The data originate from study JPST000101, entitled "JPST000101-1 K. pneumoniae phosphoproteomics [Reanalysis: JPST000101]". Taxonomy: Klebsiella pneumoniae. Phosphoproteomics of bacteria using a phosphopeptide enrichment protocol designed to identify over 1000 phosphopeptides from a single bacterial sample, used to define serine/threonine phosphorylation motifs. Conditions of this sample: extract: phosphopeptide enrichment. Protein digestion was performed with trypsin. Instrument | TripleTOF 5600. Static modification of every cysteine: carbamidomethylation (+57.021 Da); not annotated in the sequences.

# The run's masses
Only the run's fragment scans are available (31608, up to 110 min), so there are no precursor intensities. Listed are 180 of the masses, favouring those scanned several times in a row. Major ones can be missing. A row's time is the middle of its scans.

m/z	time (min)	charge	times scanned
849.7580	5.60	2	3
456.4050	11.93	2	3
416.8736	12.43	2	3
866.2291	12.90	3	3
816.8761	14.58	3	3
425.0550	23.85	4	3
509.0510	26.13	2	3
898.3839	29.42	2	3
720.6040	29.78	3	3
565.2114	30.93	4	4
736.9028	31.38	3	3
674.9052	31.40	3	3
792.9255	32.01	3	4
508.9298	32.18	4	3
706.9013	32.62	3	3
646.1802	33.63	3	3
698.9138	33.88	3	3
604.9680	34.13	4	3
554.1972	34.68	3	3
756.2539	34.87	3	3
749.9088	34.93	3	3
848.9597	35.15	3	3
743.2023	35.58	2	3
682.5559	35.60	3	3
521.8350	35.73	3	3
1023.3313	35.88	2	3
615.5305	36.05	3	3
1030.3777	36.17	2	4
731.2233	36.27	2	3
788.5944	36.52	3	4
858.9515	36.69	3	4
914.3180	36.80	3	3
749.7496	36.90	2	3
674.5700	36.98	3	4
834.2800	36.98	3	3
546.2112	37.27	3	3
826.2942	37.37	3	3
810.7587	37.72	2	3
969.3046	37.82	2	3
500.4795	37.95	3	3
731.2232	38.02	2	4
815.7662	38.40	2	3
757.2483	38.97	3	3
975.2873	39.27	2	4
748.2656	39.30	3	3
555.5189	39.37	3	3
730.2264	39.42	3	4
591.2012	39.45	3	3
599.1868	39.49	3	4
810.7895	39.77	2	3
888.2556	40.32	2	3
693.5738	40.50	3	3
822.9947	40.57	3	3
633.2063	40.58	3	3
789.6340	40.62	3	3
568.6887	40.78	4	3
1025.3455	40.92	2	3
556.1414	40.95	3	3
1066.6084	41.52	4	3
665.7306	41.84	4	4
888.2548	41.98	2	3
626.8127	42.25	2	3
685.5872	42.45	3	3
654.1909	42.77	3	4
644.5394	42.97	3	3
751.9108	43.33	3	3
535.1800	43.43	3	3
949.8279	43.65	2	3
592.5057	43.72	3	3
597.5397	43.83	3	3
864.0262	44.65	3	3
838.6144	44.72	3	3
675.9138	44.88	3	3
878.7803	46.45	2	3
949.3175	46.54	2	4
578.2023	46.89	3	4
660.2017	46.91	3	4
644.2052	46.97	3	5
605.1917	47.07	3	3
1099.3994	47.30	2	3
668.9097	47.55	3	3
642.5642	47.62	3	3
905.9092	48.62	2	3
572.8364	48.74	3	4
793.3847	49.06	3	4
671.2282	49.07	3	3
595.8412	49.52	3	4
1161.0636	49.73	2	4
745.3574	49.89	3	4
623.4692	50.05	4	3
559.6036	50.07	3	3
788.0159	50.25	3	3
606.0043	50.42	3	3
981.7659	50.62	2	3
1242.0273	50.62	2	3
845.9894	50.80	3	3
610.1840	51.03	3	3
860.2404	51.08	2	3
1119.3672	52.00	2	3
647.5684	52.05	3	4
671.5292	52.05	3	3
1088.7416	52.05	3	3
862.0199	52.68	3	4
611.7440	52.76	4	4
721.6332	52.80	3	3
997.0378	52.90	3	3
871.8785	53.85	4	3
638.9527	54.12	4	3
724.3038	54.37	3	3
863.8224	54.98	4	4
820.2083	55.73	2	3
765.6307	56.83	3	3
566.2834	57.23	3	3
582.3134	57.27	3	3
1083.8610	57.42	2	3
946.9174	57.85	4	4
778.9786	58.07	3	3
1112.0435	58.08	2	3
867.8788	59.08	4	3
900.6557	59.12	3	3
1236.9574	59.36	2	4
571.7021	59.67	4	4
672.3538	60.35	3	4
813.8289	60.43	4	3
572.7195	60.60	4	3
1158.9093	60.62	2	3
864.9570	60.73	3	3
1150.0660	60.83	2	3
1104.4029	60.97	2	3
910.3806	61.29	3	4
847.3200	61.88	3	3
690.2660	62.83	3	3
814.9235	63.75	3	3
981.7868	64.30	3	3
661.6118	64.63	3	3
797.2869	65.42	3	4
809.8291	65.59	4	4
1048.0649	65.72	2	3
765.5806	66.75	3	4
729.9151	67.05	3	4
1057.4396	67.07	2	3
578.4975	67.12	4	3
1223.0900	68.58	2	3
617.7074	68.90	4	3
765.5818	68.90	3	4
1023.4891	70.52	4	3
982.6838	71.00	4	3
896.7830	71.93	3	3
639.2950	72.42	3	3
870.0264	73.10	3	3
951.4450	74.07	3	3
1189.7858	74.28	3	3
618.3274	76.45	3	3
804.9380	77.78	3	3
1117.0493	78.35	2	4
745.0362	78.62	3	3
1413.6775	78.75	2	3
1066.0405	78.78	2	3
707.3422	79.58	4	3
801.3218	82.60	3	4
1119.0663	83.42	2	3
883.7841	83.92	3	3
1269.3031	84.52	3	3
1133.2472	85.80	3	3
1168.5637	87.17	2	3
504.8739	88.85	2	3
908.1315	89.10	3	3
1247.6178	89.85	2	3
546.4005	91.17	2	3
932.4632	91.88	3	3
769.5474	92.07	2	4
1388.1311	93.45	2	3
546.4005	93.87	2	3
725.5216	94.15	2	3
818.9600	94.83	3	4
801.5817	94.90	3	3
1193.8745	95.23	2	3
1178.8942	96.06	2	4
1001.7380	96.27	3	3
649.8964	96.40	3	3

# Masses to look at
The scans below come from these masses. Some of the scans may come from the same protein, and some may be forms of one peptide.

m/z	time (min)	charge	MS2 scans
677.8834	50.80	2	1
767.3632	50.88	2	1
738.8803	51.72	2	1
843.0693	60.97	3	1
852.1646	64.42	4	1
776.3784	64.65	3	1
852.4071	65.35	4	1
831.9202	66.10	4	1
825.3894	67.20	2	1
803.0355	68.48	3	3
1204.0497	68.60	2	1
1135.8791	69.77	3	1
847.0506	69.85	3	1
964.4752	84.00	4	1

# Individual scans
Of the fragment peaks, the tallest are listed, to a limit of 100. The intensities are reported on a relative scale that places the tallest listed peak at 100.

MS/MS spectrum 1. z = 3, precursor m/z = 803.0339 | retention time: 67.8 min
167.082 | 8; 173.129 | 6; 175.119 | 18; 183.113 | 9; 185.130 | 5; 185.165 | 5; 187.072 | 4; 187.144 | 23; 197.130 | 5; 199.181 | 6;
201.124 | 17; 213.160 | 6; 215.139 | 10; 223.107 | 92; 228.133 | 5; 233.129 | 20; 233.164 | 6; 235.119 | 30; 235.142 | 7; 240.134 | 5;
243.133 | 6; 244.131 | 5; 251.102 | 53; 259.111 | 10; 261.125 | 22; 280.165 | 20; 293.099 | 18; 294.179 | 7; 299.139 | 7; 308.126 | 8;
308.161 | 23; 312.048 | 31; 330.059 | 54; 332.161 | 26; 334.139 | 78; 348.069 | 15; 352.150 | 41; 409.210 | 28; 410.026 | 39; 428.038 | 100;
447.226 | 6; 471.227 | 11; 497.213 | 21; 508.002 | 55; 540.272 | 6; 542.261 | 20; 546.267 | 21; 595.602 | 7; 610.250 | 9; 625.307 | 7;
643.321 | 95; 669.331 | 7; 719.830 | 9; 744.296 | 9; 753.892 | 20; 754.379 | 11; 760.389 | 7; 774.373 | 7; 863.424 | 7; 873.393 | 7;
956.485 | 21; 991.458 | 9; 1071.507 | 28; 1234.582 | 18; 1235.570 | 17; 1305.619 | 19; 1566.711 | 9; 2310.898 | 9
What it could be:
1. SYTLPS(+79.97)LPYAYDALEPHFDK (tentative, 60%)
2. SYTLPSLPY(+79.97)AYDALEPHFDK (speculative, 30%)
Fragment ions for the first candidate: 223.107: a2 | 244.131: y2-18 | 251.102: b2 | 332.161: internal PYA | 334.139: b3-18 | 352.150: b3 | 409.210: y3 | 447.226: b4-18 | 497.213: internal PHFD | 546.267: y4 | 610.250: internal PYAYD | 625.307: y5-18 | 643.321: y5 | 774.373: y13-18^2 | 956.485: y8 | 1071.507: y9 | 1234.582: y10 | 1305.619: y11

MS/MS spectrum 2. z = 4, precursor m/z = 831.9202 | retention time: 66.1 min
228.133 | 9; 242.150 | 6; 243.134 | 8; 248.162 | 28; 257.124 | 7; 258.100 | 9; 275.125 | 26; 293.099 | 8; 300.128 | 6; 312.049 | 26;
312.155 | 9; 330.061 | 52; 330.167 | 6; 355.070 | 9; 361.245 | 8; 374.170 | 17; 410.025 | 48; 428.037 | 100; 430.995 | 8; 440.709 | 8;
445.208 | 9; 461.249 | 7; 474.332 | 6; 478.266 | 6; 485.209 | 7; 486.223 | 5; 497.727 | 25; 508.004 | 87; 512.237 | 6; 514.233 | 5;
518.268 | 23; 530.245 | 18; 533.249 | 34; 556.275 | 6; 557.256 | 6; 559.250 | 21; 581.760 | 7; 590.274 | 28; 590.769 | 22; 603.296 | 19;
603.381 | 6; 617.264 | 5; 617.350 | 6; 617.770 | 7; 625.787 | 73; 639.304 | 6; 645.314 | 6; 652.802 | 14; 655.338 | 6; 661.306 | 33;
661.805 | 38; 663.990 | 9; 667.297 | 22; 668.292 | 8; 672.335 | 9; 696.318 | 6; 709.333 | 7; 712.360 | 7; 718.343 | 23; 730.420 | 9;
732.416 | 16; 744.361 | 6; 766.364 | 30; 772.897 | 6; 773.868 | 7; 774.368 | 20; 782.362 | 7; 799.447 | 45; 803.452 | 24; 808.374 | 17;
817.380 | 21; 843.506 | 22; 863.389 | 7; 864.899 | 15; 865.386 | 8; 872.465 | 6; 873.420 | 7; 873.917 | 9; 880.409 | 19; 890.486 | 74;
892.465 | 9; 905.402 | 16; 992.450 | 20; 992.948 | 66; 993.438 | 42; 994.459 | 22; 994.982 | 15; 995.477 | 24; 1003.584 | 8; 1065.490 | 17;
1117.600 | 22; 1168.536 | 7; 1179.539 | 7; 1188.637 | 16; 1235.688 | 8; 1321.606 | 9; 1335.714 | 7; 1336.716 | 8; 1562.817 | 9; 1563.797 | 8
What it could be:
1. HHQTYVNNANAALESLPEFANLSAEELITK (firm, 99%)
Fragment ions: 228.133: internal NL | 243.134: internal LE | 248.162: y2 | 257.124: internal ANA | 275.125: b2 | 312.155: internal LES-18 | 330.167: internal LES | 361.245: y3 | 374.170: internal PEF | 440.709: b7^2 | 445.208: internal PEFA | 474.332: y4 | 486.223: b4-18 | 497.727: b8^2 | 533.249: b9^2 | 559.250: internal PEFAN | 581.760: b10-17^2 | 590.274: b10^2 | 603.381: y5 | 617.264: b11-17^2 | 617.770: b11-17^2+i | 625.787: b11^2 | 639.304: a5 | 652.802: b12-17^2 | 661.306: b12^2 | 661.805: b12^2+i | 663.990: b18^3 | 667.297: b5 | 672.335: internal PEFANL | 709.333: b13-17^2 | 732.416: y6 | 766.364: b6 | 772.897: y14-17^2 | 773.868: b14-17^2 | 782.362: b14^2 | 803.452: y7 | 817.380: b15-17^2 | 863.389: b7-17 | 872.465: y8-18 | 873.420: b16-18^2 | 873.917: b16-17^2 | 880.409: b7 | 890.486: y8 | 994.459: b8 | 995.477: b18^2 | 1003.584: y9 | 1065.490: b9 | 1117.600: y10 | 1179.539: b10 | 1188.637: y11 | 1321.606: b12 | 1335.714: y12 | 1336.716: y12+i

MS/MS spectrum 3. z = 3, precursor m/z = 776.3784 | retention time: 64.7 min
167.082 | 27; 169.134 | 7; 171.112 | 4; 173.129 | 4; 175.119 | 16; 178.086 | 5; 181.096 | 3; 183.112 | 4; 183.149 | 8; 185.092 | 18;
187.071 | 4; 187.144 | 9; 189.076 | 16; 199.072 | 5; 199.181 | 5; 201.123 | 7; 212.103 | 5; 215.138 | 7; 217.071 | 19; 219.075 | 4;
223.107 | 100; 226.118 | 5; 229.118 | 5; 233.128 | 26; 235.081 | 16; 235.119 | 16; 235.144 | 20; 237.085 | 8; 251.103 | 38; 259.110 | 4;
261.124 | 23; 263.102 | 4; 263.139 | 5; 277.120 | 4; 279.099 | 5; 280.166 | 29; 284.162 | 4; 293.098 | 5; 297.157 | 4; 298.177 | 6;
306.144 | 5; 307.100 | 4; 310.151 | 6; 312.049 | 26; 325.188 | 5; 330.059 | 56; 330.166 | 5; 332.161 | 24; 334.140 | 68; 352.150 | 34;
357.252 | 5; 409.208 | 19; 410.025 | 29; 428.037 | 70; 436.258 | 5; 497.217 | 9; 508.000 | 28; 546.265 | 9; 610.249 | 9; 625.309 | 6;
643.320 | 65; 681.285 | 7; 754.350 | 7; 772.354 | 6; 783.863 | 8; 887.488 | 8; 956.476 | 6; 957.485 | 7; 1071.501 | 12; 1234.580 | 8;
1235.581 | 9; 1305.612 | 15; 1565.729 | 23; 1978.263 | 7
What it could be:
1. SYTLPSLPYAYDALEPHFDK (firm, 99%)
Fragment ions: 223.107: a2 | 251.103: b2 | 280.166: internal LPS-18 | 298.177: internal LPS | 332.161: internal PYA | 334.140: b3-18 | 352.150: b3 | 409.208: y3 | 497.217: internal PHFD | 546.265: y4 | 610.249: internal PYAYD | 625.309: y5-18 | 643.320: y5 | 681.285: internal PYAYDA | 754.350: y6-18 | 772.354: y6 | 956.476: y8 | 1071.501: y9 | 1234.580: y10 | 1235.581: y10+i | 1305.612: y11 | 1565.729: y13

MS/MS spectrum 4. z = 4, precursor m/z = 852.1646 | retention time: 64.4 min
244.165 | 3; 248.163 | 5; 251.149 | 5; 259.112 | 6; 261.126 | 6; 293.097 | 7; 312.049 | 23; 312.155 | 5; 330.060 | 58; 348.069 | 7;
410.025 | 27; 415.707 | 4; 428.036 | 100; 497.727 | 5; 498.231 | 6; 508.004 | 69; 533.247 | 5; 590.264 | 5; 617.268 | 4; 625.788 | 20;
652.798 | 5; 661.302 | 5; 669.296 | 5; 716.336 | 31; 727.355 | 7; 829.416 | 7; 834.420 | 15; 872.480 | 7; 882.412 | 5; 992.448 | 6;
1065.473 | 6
What it could be:
1. HHQTYVNNANAALESLPEFANLS(+79.97)AEELITK at M+1 (tentative, 60%)
2. HHQTYVNNANAALESLPEFANLSAEELIT(+79.97)K at M+1 (speculative, 15%)
Fragment ions for the first candidate: 248.163: y2 | 497.727: b8^2 | 498.231: b8^2+i | 533.247: b9^2 | 590.264: b10^2 | 617.268: b11-17^2 | 625.788: b11^2 | 652.798: b12-17^2 | 661.302: b12^2 | 872.480: y8-98 | 882.412: b16^2 | 1065.473: b9

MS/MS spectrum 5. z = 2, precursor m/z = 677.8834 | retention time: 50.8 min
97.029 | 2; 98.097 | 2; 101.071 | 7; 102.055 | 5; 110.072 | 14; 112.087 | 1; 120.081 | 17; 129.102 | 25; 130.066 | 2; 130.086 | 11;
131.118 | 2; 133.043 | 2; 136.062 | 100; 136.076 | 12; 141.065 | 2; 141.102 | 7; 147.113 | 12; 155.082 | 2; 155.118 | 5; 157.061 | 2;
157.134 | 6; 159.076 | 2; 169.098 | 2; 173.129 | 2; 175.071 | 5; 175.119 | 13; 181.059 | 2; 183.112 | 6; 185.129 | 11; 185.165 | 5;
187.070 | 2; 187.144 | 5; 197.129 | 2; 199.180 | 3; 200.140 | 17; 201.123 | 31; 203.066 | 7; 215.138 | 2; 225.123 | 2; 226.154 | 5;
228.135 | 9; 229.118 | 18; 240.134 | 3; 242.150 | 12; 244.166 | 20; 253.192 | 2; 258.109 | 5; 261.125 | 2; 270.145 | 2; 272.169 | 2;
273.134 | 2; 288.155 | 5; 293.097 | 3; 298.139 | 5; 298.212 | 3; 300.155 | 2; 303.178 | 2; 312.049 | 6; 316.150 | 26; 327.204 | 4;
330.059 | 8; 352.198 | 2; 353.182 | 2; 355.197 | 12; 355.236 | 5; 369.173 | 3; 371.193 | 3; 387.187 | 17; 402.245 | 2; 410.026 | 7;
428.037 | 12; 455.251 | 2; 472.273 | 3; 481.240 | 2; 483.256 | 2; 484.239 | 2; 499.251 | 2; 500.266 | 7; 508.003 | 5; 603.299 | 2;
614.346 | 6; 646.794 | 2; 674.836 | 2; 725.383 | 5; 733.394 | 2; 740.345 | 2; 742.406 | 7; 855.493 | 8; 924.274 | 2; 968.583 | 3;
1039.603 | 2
What it could be:
1. SDIALIQIQEPK (firm, 99%)
Fragment ions: 101.071: imm(Q) | 102.055: imm(E) | 129.102: y1-18 | 130.086: y1-17 | 147.113: y1 | 175.071: a2 | 203.066: b2 | 226.154: y2-18 | 244.166: y2 | 288.155: a3 | 298.139: b3-18 | 298.212: internal IAL | 300.155: internal DIA | 316.150: b3 | 353.182: internal IQE-18 | 355.197: y3-18 | 355.236: internal LIQ | 369.173: b4-18 | 371.193: internal IQE | 387.187: b4 | 472.273: a5 | 483.256: y4-18 | 484.239: y4-17 | 499.251: internal QIQE | 500.266: b5 | 614.346: y5 | 725.383: y6-17 | 742.406: y6 | 855.493: y7 | 968.583: y8 | 1039.603: y9

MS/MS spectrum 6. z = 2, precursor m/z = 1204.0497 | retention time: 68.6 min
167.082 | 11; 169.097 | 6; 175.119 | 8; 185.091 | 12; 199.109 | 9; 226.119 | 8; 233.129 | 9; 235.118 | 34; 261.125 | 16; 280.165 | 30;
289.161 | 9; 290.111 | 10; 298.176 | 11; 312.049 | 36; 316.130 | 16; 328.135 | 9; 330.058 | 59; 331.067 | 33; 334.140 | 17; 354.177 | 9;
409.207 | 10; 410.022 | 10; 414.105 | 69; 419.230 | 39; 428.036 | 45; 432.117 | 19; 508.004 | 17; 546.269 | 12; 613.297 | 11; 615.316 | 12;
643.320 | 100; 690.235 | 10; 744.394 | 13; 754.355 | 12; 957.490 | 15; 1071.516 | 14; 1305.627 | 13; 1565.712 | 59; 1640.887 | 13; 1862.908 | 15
Relative to scan 3, this peptide measures about 79.97 Da heavier. Recurring here: that scan's y3, y4, y5, y9, y11 and y13. Moved by the same mass: scan 3's b2 to 331.067, b3 to 432.117.
What it could be:
1. S(+79.97)YTLPSLPYAYDALEPHFDK (good, 90%)
Fragment ions: 167.082: internal PS-18 | 185.091: internal PS | 233.129: internal PY-28 | 235.118: internal PH | 261.125: internal PY | 280.165: internal LPS-18 | 298.176: internal LPS | 331.067: b2 | 334.140: b3-98 | 409.207: y3 | 414.105: b3-18 | 432.117: b3 | 546.269: y4 | 643.320: y5 | 744.394: b7-98 | 754.355: y6-18 | 1071.516: y9 | 1305.627: y11 | 1565.712: y13 | 1862.908: y16

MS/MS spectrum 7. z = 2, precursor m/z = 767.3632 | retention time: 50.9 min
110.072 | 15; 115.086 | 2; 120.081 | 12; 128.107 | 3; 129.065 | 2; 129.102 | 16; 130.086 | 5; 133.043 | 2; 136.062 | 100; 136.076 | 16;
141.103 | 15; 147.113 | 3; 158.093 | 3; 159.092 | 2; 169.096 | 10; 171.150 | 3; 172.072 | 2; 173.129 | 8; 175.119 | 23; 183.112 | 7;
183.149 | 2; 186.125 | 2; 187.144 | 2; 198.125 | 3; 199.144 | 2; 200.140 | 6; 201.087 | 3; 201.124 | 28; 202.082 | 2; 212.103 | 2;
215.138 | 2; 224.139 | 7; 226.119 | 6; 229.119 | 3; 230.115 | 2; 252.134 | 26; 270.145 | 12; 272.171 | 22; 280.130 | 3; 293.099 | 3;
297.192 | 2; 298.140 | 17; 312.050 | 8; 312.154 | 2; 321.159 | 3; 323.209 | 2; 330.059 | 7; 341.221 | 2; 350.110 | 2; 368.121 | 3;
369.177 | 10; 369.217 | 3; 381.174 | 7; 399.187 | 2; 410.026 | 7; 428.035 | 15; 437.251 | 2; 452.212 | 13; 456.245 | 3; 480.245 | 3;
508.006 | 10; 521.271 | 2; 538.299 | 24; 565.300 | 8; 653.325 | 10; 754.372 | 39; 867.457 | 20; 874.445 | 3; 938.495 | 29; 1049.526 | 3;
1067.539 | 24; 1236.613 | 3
What it could be:
1. VTS(+79.97)VEAITDTVYR (fair, 80%)
2. VT(+79.97)SVEAITDTVYR (speculative, 20%)
Fragment ions for the first candidate: 136.076: imm(Y) | 158.093: y1-17 | 173.129: a2 | 175.119: y1 | 183.112: b2-18 | 187.144: internal IT-28 | 201.087: internal EA | 201.124: b2 | 215.138: internal IT | 229.119: internal VE | 270.145: b3-98 | 321.159: y2-17 | 350.110: b3-18 | 368.121: b3 | 369.177: y6-17^2 | 369.217: b4-98 | 437.251: y3 | 521.271: y4-17 | 538.299: y4 | 653.325: y5 | 754.372: y6 | 867.457: y7 | 938.495: y8 | 1049.526: y9-18 | 1067.539: y9

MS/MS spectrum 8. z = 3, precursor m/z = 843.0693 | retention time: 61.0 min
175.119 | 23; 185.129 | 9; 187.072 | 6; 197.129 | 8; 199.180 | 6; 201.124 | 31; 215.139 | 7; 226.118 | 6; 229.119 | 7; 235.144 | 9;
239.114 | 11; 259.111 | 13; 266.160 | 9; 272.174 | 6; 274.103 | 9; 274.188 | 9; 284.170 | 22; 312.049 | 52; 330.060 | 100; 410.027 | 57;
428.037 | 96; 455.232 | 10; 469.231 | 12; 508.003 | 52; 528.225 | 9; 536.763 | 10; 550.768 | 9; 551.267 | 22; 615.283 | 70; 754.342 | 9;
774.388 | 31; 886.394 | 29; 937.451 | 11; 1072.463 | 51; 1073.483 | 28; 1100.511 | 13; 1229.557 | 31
What it could be:
1. SADLLHHYYEIIWDEEQTHK (good, 90%)
Fragment ions: 266.160: y2-18 | 274.103: b3 | 284.170: y2 | 469.231: b8^2 | 528.225: y8-17^2 | 550.768: b9^2 | 615.283: b10^2 | 754.342: y6-17 | 774.388: b7 | 886.394: y7 | 937.451: b8 | 1072.463: y8 | 1100.511: b9 | 1229.557: b10

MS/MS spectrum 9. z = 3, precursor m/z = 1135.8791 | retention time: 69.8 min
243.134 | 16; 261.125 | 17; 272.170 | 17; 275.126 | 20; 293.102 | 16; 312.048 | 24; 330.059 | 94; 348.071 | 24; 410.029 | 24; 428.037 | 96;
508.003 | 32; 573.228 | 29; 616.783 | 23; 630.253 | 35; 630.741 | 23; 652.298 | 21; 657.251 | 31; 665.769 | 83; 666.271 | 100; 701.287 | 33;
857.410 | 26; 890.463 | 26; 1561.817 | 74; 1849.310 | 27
What it could be:
1. HHQT(+79.97)YVNNANAALESLPEFANLSAEELITK at M+1 (tentative, 55%)
Fragment ions: 275.126: b2 | 573.228: b9^2 | 616.783: b11-98^2 | 630.253: b10^2 | 652.298: b12-98^2 | 657.251: b11-17^2 | 665.769: b11^2 | 666.271: b11^2+i | 701.287: b12^2 | 1561.817: y14

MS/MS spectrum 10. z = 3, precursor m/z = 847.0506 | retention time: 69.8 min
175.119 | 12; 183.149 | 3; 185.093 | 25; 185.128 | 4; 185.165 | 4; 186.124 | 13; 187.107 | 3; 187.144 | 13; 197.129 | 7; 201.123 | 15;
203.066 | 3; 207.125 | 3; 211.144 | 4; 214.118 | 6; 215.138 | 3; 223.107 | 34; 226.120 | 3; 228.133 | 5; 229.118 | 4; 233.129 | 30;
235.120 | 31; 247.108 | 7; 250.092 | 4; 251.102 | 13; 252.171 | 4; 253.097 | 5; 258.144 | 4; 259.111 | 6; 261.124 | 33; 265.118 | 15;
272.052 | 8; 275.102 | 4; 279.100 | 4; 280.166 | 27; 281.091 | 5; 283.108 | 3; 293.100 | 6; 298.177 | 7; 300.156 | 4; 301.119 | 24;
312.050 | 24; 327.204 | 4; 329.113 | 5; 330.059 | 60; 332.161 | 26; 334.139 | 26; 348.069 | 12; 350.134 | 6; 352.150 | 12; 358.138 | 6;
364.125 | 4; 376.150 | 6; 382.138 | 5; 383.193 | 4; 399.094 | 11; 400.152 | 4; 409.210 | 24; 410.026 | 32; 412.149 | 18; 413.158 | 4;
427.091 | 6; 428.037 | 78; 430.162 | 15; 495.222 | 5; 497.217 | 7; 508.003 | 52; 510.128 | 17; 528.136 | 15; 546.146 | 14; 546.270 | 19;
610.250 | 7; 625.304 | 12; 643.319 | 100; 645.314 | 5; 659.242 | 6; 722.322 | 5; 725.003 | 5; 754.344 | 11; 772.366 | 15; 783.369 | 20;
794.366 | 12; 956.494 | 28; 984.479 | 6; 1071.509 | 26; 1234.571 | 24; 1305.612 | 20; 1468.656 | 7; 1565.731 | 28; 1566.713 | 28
What it could be:
1. MSYT(+79.97)LPSLPYAYDALEPHFDK at M+1 (tentative, 45%)
2. MSYTLPS(+79.97)LPYAYDALEPHFDK at M+1 (tentative, 40%)
3. MS(+79.97)YTLPSLPYAYDALEPHFDK at M+1 (speculative, 10%)
Fragment ions for the first candidate: 280.166: internal LPS-18 | 298.177: internal LPS | 300.156: internal DAL | 332.161: internal PYA | 350.134: internal AYD | 382.138: b3 | 409.210: y3 | 495.222: internal PYAY | 497.217: internal PHFD | 546.270: y4 | 610.250: internal PYAYD | 625.304: y5-18 | 643.319: y5 | 754.344: y6-18 | 772.366: y6 | 783.369: y13^2 | 956.494: y8 | 1071.509: y9 | 1234.571: y10 | 1305.612: y11 | 1468.656: y12 | 1565.731: y13

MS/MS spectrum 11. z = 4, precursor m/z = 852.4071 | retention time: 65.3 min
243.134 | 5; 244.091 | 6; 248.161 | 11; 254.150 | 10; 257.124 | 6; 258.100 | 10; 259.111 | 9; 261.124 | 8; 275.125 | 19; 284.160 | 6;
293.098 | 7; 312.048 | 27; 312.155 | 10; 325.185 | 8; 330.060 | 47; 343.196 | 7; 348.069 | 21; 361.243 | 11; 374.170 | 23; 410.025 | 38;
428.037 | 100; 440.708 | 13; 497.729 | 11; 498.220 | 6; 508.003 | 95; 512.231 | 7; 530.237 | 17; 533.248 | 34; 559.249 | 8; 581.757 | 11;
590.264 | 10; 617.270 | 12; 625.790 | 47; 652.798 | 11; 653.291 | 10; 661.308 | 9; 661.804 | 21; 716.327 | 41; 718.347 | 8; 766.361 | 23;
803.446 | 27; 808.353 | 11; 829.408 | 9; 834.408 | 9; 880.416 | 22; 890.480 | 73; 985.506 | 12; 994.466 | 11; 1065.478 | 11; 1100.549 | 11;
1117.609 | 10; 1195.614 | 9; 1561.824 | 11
What it could be:
1. HHQTYVNNANAALES(+79.97)LPEFANLSAEELITK at M+2 (fair, 70%)
2. HHQTYVNNAN(+0.98)AALES(+79.97)LPEFANLSAEELITK at M+1 (speculative, 15%)
Fragment ions for the first candidate: 248.161: y2 | 257.124: internal ANA | 275.125: b2 | 361.243: y3 | 374.170: internal PEF | 440.708: b7^2 | 497.729: b8^2 | 530.237: internal HQTY | 533.248: b9^2 | 559.249: internal PEFAN | 581.757: b10-17^2 | 590.264: b10^2 | 617.270: b11-17^2 | 625.790: b11^2 | 652.798: b12-17^2 | 661.308: b12^2 | 661.804: b12^2+i | 766.361: b6 | 803.446: y7 | 880.416: b7 | 890.480: y8 | 994.466: b8 | 1065.478: b9 | 1117.609: y10 | 1561.824: y14

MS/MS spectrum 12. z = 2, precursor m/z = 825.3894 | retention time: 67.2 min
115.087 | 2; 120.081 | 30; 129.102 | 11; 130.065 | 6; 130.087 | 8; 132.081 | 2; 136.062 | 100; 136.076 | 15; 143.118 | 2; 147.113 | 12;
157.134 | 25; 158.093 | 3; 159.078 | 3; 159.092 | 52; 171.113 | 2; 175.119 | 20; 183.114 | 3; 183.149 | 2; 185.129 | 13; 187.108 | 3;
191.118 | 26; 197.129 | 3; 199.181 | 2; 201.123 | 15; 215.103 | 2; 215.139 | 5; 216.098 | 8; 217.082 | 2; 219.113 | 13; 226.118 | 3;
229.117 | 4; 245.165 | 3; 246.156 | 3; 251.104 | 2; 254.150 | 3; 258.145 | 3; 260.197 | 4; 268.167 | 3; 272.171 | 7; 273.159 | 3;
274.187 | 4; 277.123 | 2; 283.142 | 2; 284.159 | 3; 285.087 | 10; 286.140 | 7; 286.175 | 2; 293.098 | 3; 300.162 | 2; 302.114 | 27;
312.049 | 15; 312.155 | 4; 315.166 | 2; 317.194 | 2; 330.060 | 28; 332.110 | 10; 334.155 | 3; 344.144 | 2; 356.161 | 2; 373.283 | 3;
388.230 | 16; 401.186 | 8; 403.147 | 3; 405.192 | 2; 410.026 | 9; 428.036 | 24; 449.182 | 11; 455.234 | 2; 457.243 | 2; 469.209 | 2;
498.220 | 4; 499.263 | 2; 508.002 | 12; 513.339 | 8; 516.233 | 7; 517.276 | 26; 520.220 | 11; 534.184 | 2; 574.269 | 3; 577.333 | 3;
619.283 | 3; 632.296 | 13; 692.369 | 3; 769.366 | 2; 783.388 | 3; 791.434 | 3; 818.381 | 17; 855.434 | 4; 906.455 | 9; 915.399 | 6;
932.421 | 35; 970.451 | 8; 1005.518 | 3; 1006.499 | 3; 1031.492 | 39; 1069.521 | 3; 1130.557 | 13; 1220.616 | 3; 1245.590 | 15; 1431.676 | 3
What it could be:
1. AFWDVVNWDEAAAR (firm, 99%)
Fragment ions: 120.081: imm(F) | 158.093: y1-17 | 159.092: imm(W) | 175.119: y1 | 191.118: a2 | 219.113: b2 | 246.156: y2 | 317.194: y3 | 388.230: y4 | 405.192: b3 | 449.182: internal FWD | 499.263: y5-18 | 517.276: y5 | 520.220: b4 | 619.283: b5 | 632.296: y6 | 818.381: y7 | 915.399: y8-17 | 932.421: y8 | 1031.492: y9 | 1130.557: y10 | 1245.590: y11 | 1431.676: y12

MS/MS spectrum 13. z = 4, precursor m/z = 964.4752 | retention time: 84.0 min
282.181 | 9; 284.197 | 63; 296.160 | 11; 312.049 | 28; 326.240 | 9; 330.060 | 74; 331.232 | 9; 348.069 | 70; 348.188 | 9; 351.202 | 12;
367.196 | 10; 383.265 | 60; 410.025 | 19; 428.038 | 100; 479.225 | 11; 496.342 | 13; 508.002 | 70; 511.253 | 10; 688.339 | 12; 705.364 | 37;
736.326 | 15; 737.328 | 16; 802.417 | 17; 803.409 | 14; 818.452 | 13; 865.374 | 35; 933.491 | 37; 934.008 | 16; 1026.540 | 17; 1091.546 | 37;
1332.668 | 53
What it could be:
1. DGKPVTVTVELQQSNQTQVDSSTIFNGIEGAEMSNK at M+3 (tentative, 50%)
Fragment ions: 348.188: y3 | 479.225: y4 | 736.326: y7 | 737.328: y7+i | 865.374: y8 | 1026.540: b10

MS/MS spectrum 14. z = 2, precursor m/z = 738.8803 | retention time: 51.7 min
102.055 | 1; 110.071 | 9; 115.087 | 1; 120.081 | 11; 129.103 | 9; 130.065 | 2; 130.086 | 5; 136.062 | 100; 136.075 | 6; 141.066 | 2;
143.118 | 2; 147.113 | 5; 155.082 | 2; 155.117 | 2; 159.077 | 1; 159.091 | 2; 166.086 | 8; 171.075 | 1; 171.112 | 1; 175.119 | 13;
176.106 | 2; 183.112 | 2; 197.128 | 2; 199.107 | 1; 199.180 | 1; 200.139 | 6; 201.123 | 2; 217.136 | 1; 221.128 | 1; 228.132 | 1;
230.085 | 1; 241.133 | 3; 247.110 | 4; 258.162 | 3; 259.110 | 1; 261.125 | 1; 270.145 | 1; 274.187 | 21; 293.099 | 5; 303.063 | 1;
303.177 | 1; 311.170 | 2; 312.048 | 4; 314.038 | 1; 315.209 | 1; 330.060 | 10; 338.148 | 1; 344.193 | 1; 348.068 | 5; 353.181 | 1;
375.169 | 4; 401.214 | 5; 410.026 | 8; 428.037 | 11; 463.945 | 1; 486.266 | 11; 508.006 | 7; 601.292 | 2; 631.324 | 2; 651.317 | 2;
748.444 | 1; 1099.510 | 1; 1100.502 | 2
What it could be:
1. VM(+15.99)QLQFIDPDVR (firm, 99%)
Fragment ions: 120.081: imm(F) | 175.119: y1 | 183.112: b2-64 | 247.110: b2 | 274.187: y2 | 311.170: b3-64 | 375.169: b3 | 486.266: y4 | 601.292: y5

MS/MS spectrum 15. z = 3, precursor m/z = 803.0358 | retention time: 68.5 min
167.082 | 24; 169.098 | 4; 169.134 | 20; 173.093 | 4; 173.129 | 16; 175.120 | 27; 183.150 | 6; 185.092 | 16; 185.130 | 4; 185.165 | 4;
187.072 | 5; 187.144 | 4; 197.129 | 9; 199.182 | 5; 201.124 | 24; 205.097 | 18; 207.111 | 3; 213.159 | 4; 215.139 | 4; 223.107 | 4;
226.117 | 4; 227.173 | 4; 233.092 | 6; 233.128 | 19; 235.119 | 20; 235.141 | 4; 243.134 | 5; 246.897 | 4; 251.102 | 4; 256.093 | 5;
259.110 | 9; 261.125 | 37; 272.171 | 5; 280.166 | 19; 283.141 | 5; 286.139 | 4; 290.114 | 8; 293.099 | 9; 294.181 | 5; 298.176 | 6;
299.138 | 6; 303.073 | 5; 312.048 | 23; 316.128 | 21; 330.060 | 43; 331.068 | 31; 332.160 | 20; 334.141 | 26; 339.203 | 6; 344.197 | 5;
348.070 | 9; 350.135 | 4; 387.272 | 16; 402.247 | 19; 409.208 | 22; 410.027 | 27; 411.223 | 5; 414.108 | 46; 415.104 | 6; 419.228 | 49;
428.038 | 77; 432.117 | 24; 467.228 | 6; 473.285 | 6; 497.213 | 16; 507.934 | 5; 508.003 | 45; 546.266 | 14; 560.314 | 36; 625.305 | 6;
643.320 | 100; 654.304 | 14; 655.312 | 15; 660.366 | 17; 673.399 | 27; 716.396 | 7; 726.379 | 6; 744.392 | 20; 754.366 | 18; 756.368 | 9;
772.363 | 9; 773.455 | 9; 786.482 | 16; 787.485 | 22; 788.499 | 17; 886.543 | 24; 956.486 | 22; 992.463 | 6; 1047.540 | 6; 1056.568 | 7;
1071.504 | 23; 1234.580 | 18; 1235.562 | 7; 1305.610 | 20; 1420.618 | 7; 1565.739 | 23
The same neutral mass as scan 6, in a different charge state and at about the same time. Shared peaks include that scan's b2, b3, y3, y4, y5, y9, y11 and y13.
What it could be:
1. S(+79.97)YTLPSLPYAYDALEPHFDK (good, 95%)
Fragment ions: 233.092: b2-98 | 280.166: internal LPS-18 | 298.176: internal LPS | 303.073: a2 | 331.068: b2 | 332.160: internal PYA | 334.141: b3-98 | 350.135: internal AYD | 409.208: y3 | 411.223: internal ALEP | 414.108: b3-18 | 432.117: b3 | 497.213: internal PHFD | 546.266: y4 | 625.305: y5-18 | 643.320: y5 | 744.392: b7-98 | 772.363: y6 | 956.486: y8 | 1071.504: y9 | 1234.580: y10 | 1305.610: y11 | 1565.739: y13

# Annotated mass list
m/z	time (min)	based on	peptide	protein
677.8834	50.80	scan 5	SDIALIQIQEPK	degP
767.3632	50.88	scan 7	VTS(+79.97)VEAITDTVYR (site uncertain)	fre
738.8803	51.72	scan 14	VM(+15.99)QLQFIDPDVR	KPN78578_10770
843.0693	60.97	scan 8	SADLLHHYYEIIWDEEQTHK	KPN78578_10770
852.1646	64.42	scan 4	HHQTYVNNANAALESLPEFANLS(+79.97)AEELITK at M+1 (uncertain)	Superoxide dismutase (A0A422Z725), if the peptide is right
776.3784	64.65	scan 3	SYTLPSLPYAYDALEPHFDK	Superoxide dismutase (A0A422Z725)
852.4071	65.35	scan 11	HHQTYVNNANAALES(+79.97)LPEFANLSAEELITK at M+2 (uncertain)	Superoxide dismutase (A0A422Z725)
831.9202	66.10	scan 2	HHQTYVNNANAALESLPEFANLSAEELITK	Superoxide dismutase (A0A422Z725)
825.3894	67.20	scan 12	AFWDVVNWDEAAAR	Superoxide dismutase (A0A422Z725)
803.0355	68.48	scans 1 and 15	S(+79.97)YTLPSLPYAYDALEPHFDK	Superoxide dismutase (A0A422Z725)
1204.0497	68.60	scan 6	S(+79.97)YTLPSLPYAYDALEPHFDK	Superoxide dismutase (A0A422Z725)
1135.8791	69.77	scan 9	HHQT(+79.97)YVNNANAALESLPEFANLSAEELITK at M+1 (uncertain)	Superoxide dismutase (A0A422Z725), if the peptide is right
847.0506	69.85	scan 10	MSYT(+79.97)LPSLPYAYDALEPHFDK at M+1 (site uncertain)	Superoxide dismutase (A0A422Z725)
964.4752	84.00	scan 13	DGKPVTVTVELQQSNQTQVDSSTIFNGIEGAEMSNK at M+3 (uncertain)	degP, if the peptide is right

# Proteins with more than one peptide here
- Scans 1, 2, 3, 6, 10, 11, 12 and 15: 4 peptides of Superoxide dismutase (B5L96_08600, A0A422Z725). These scans cover residues 1-21, 31-60 and 188-201 of its 206 residues. Scans 4 and 9 may belong here too.
- Scans 8 and 14: 2 peptides of UPF0227 protein KPN78578_10770 (KPN78578_10770, A6T7G7). These scans cover residues 19-30 and 143-162 of its 180 residues.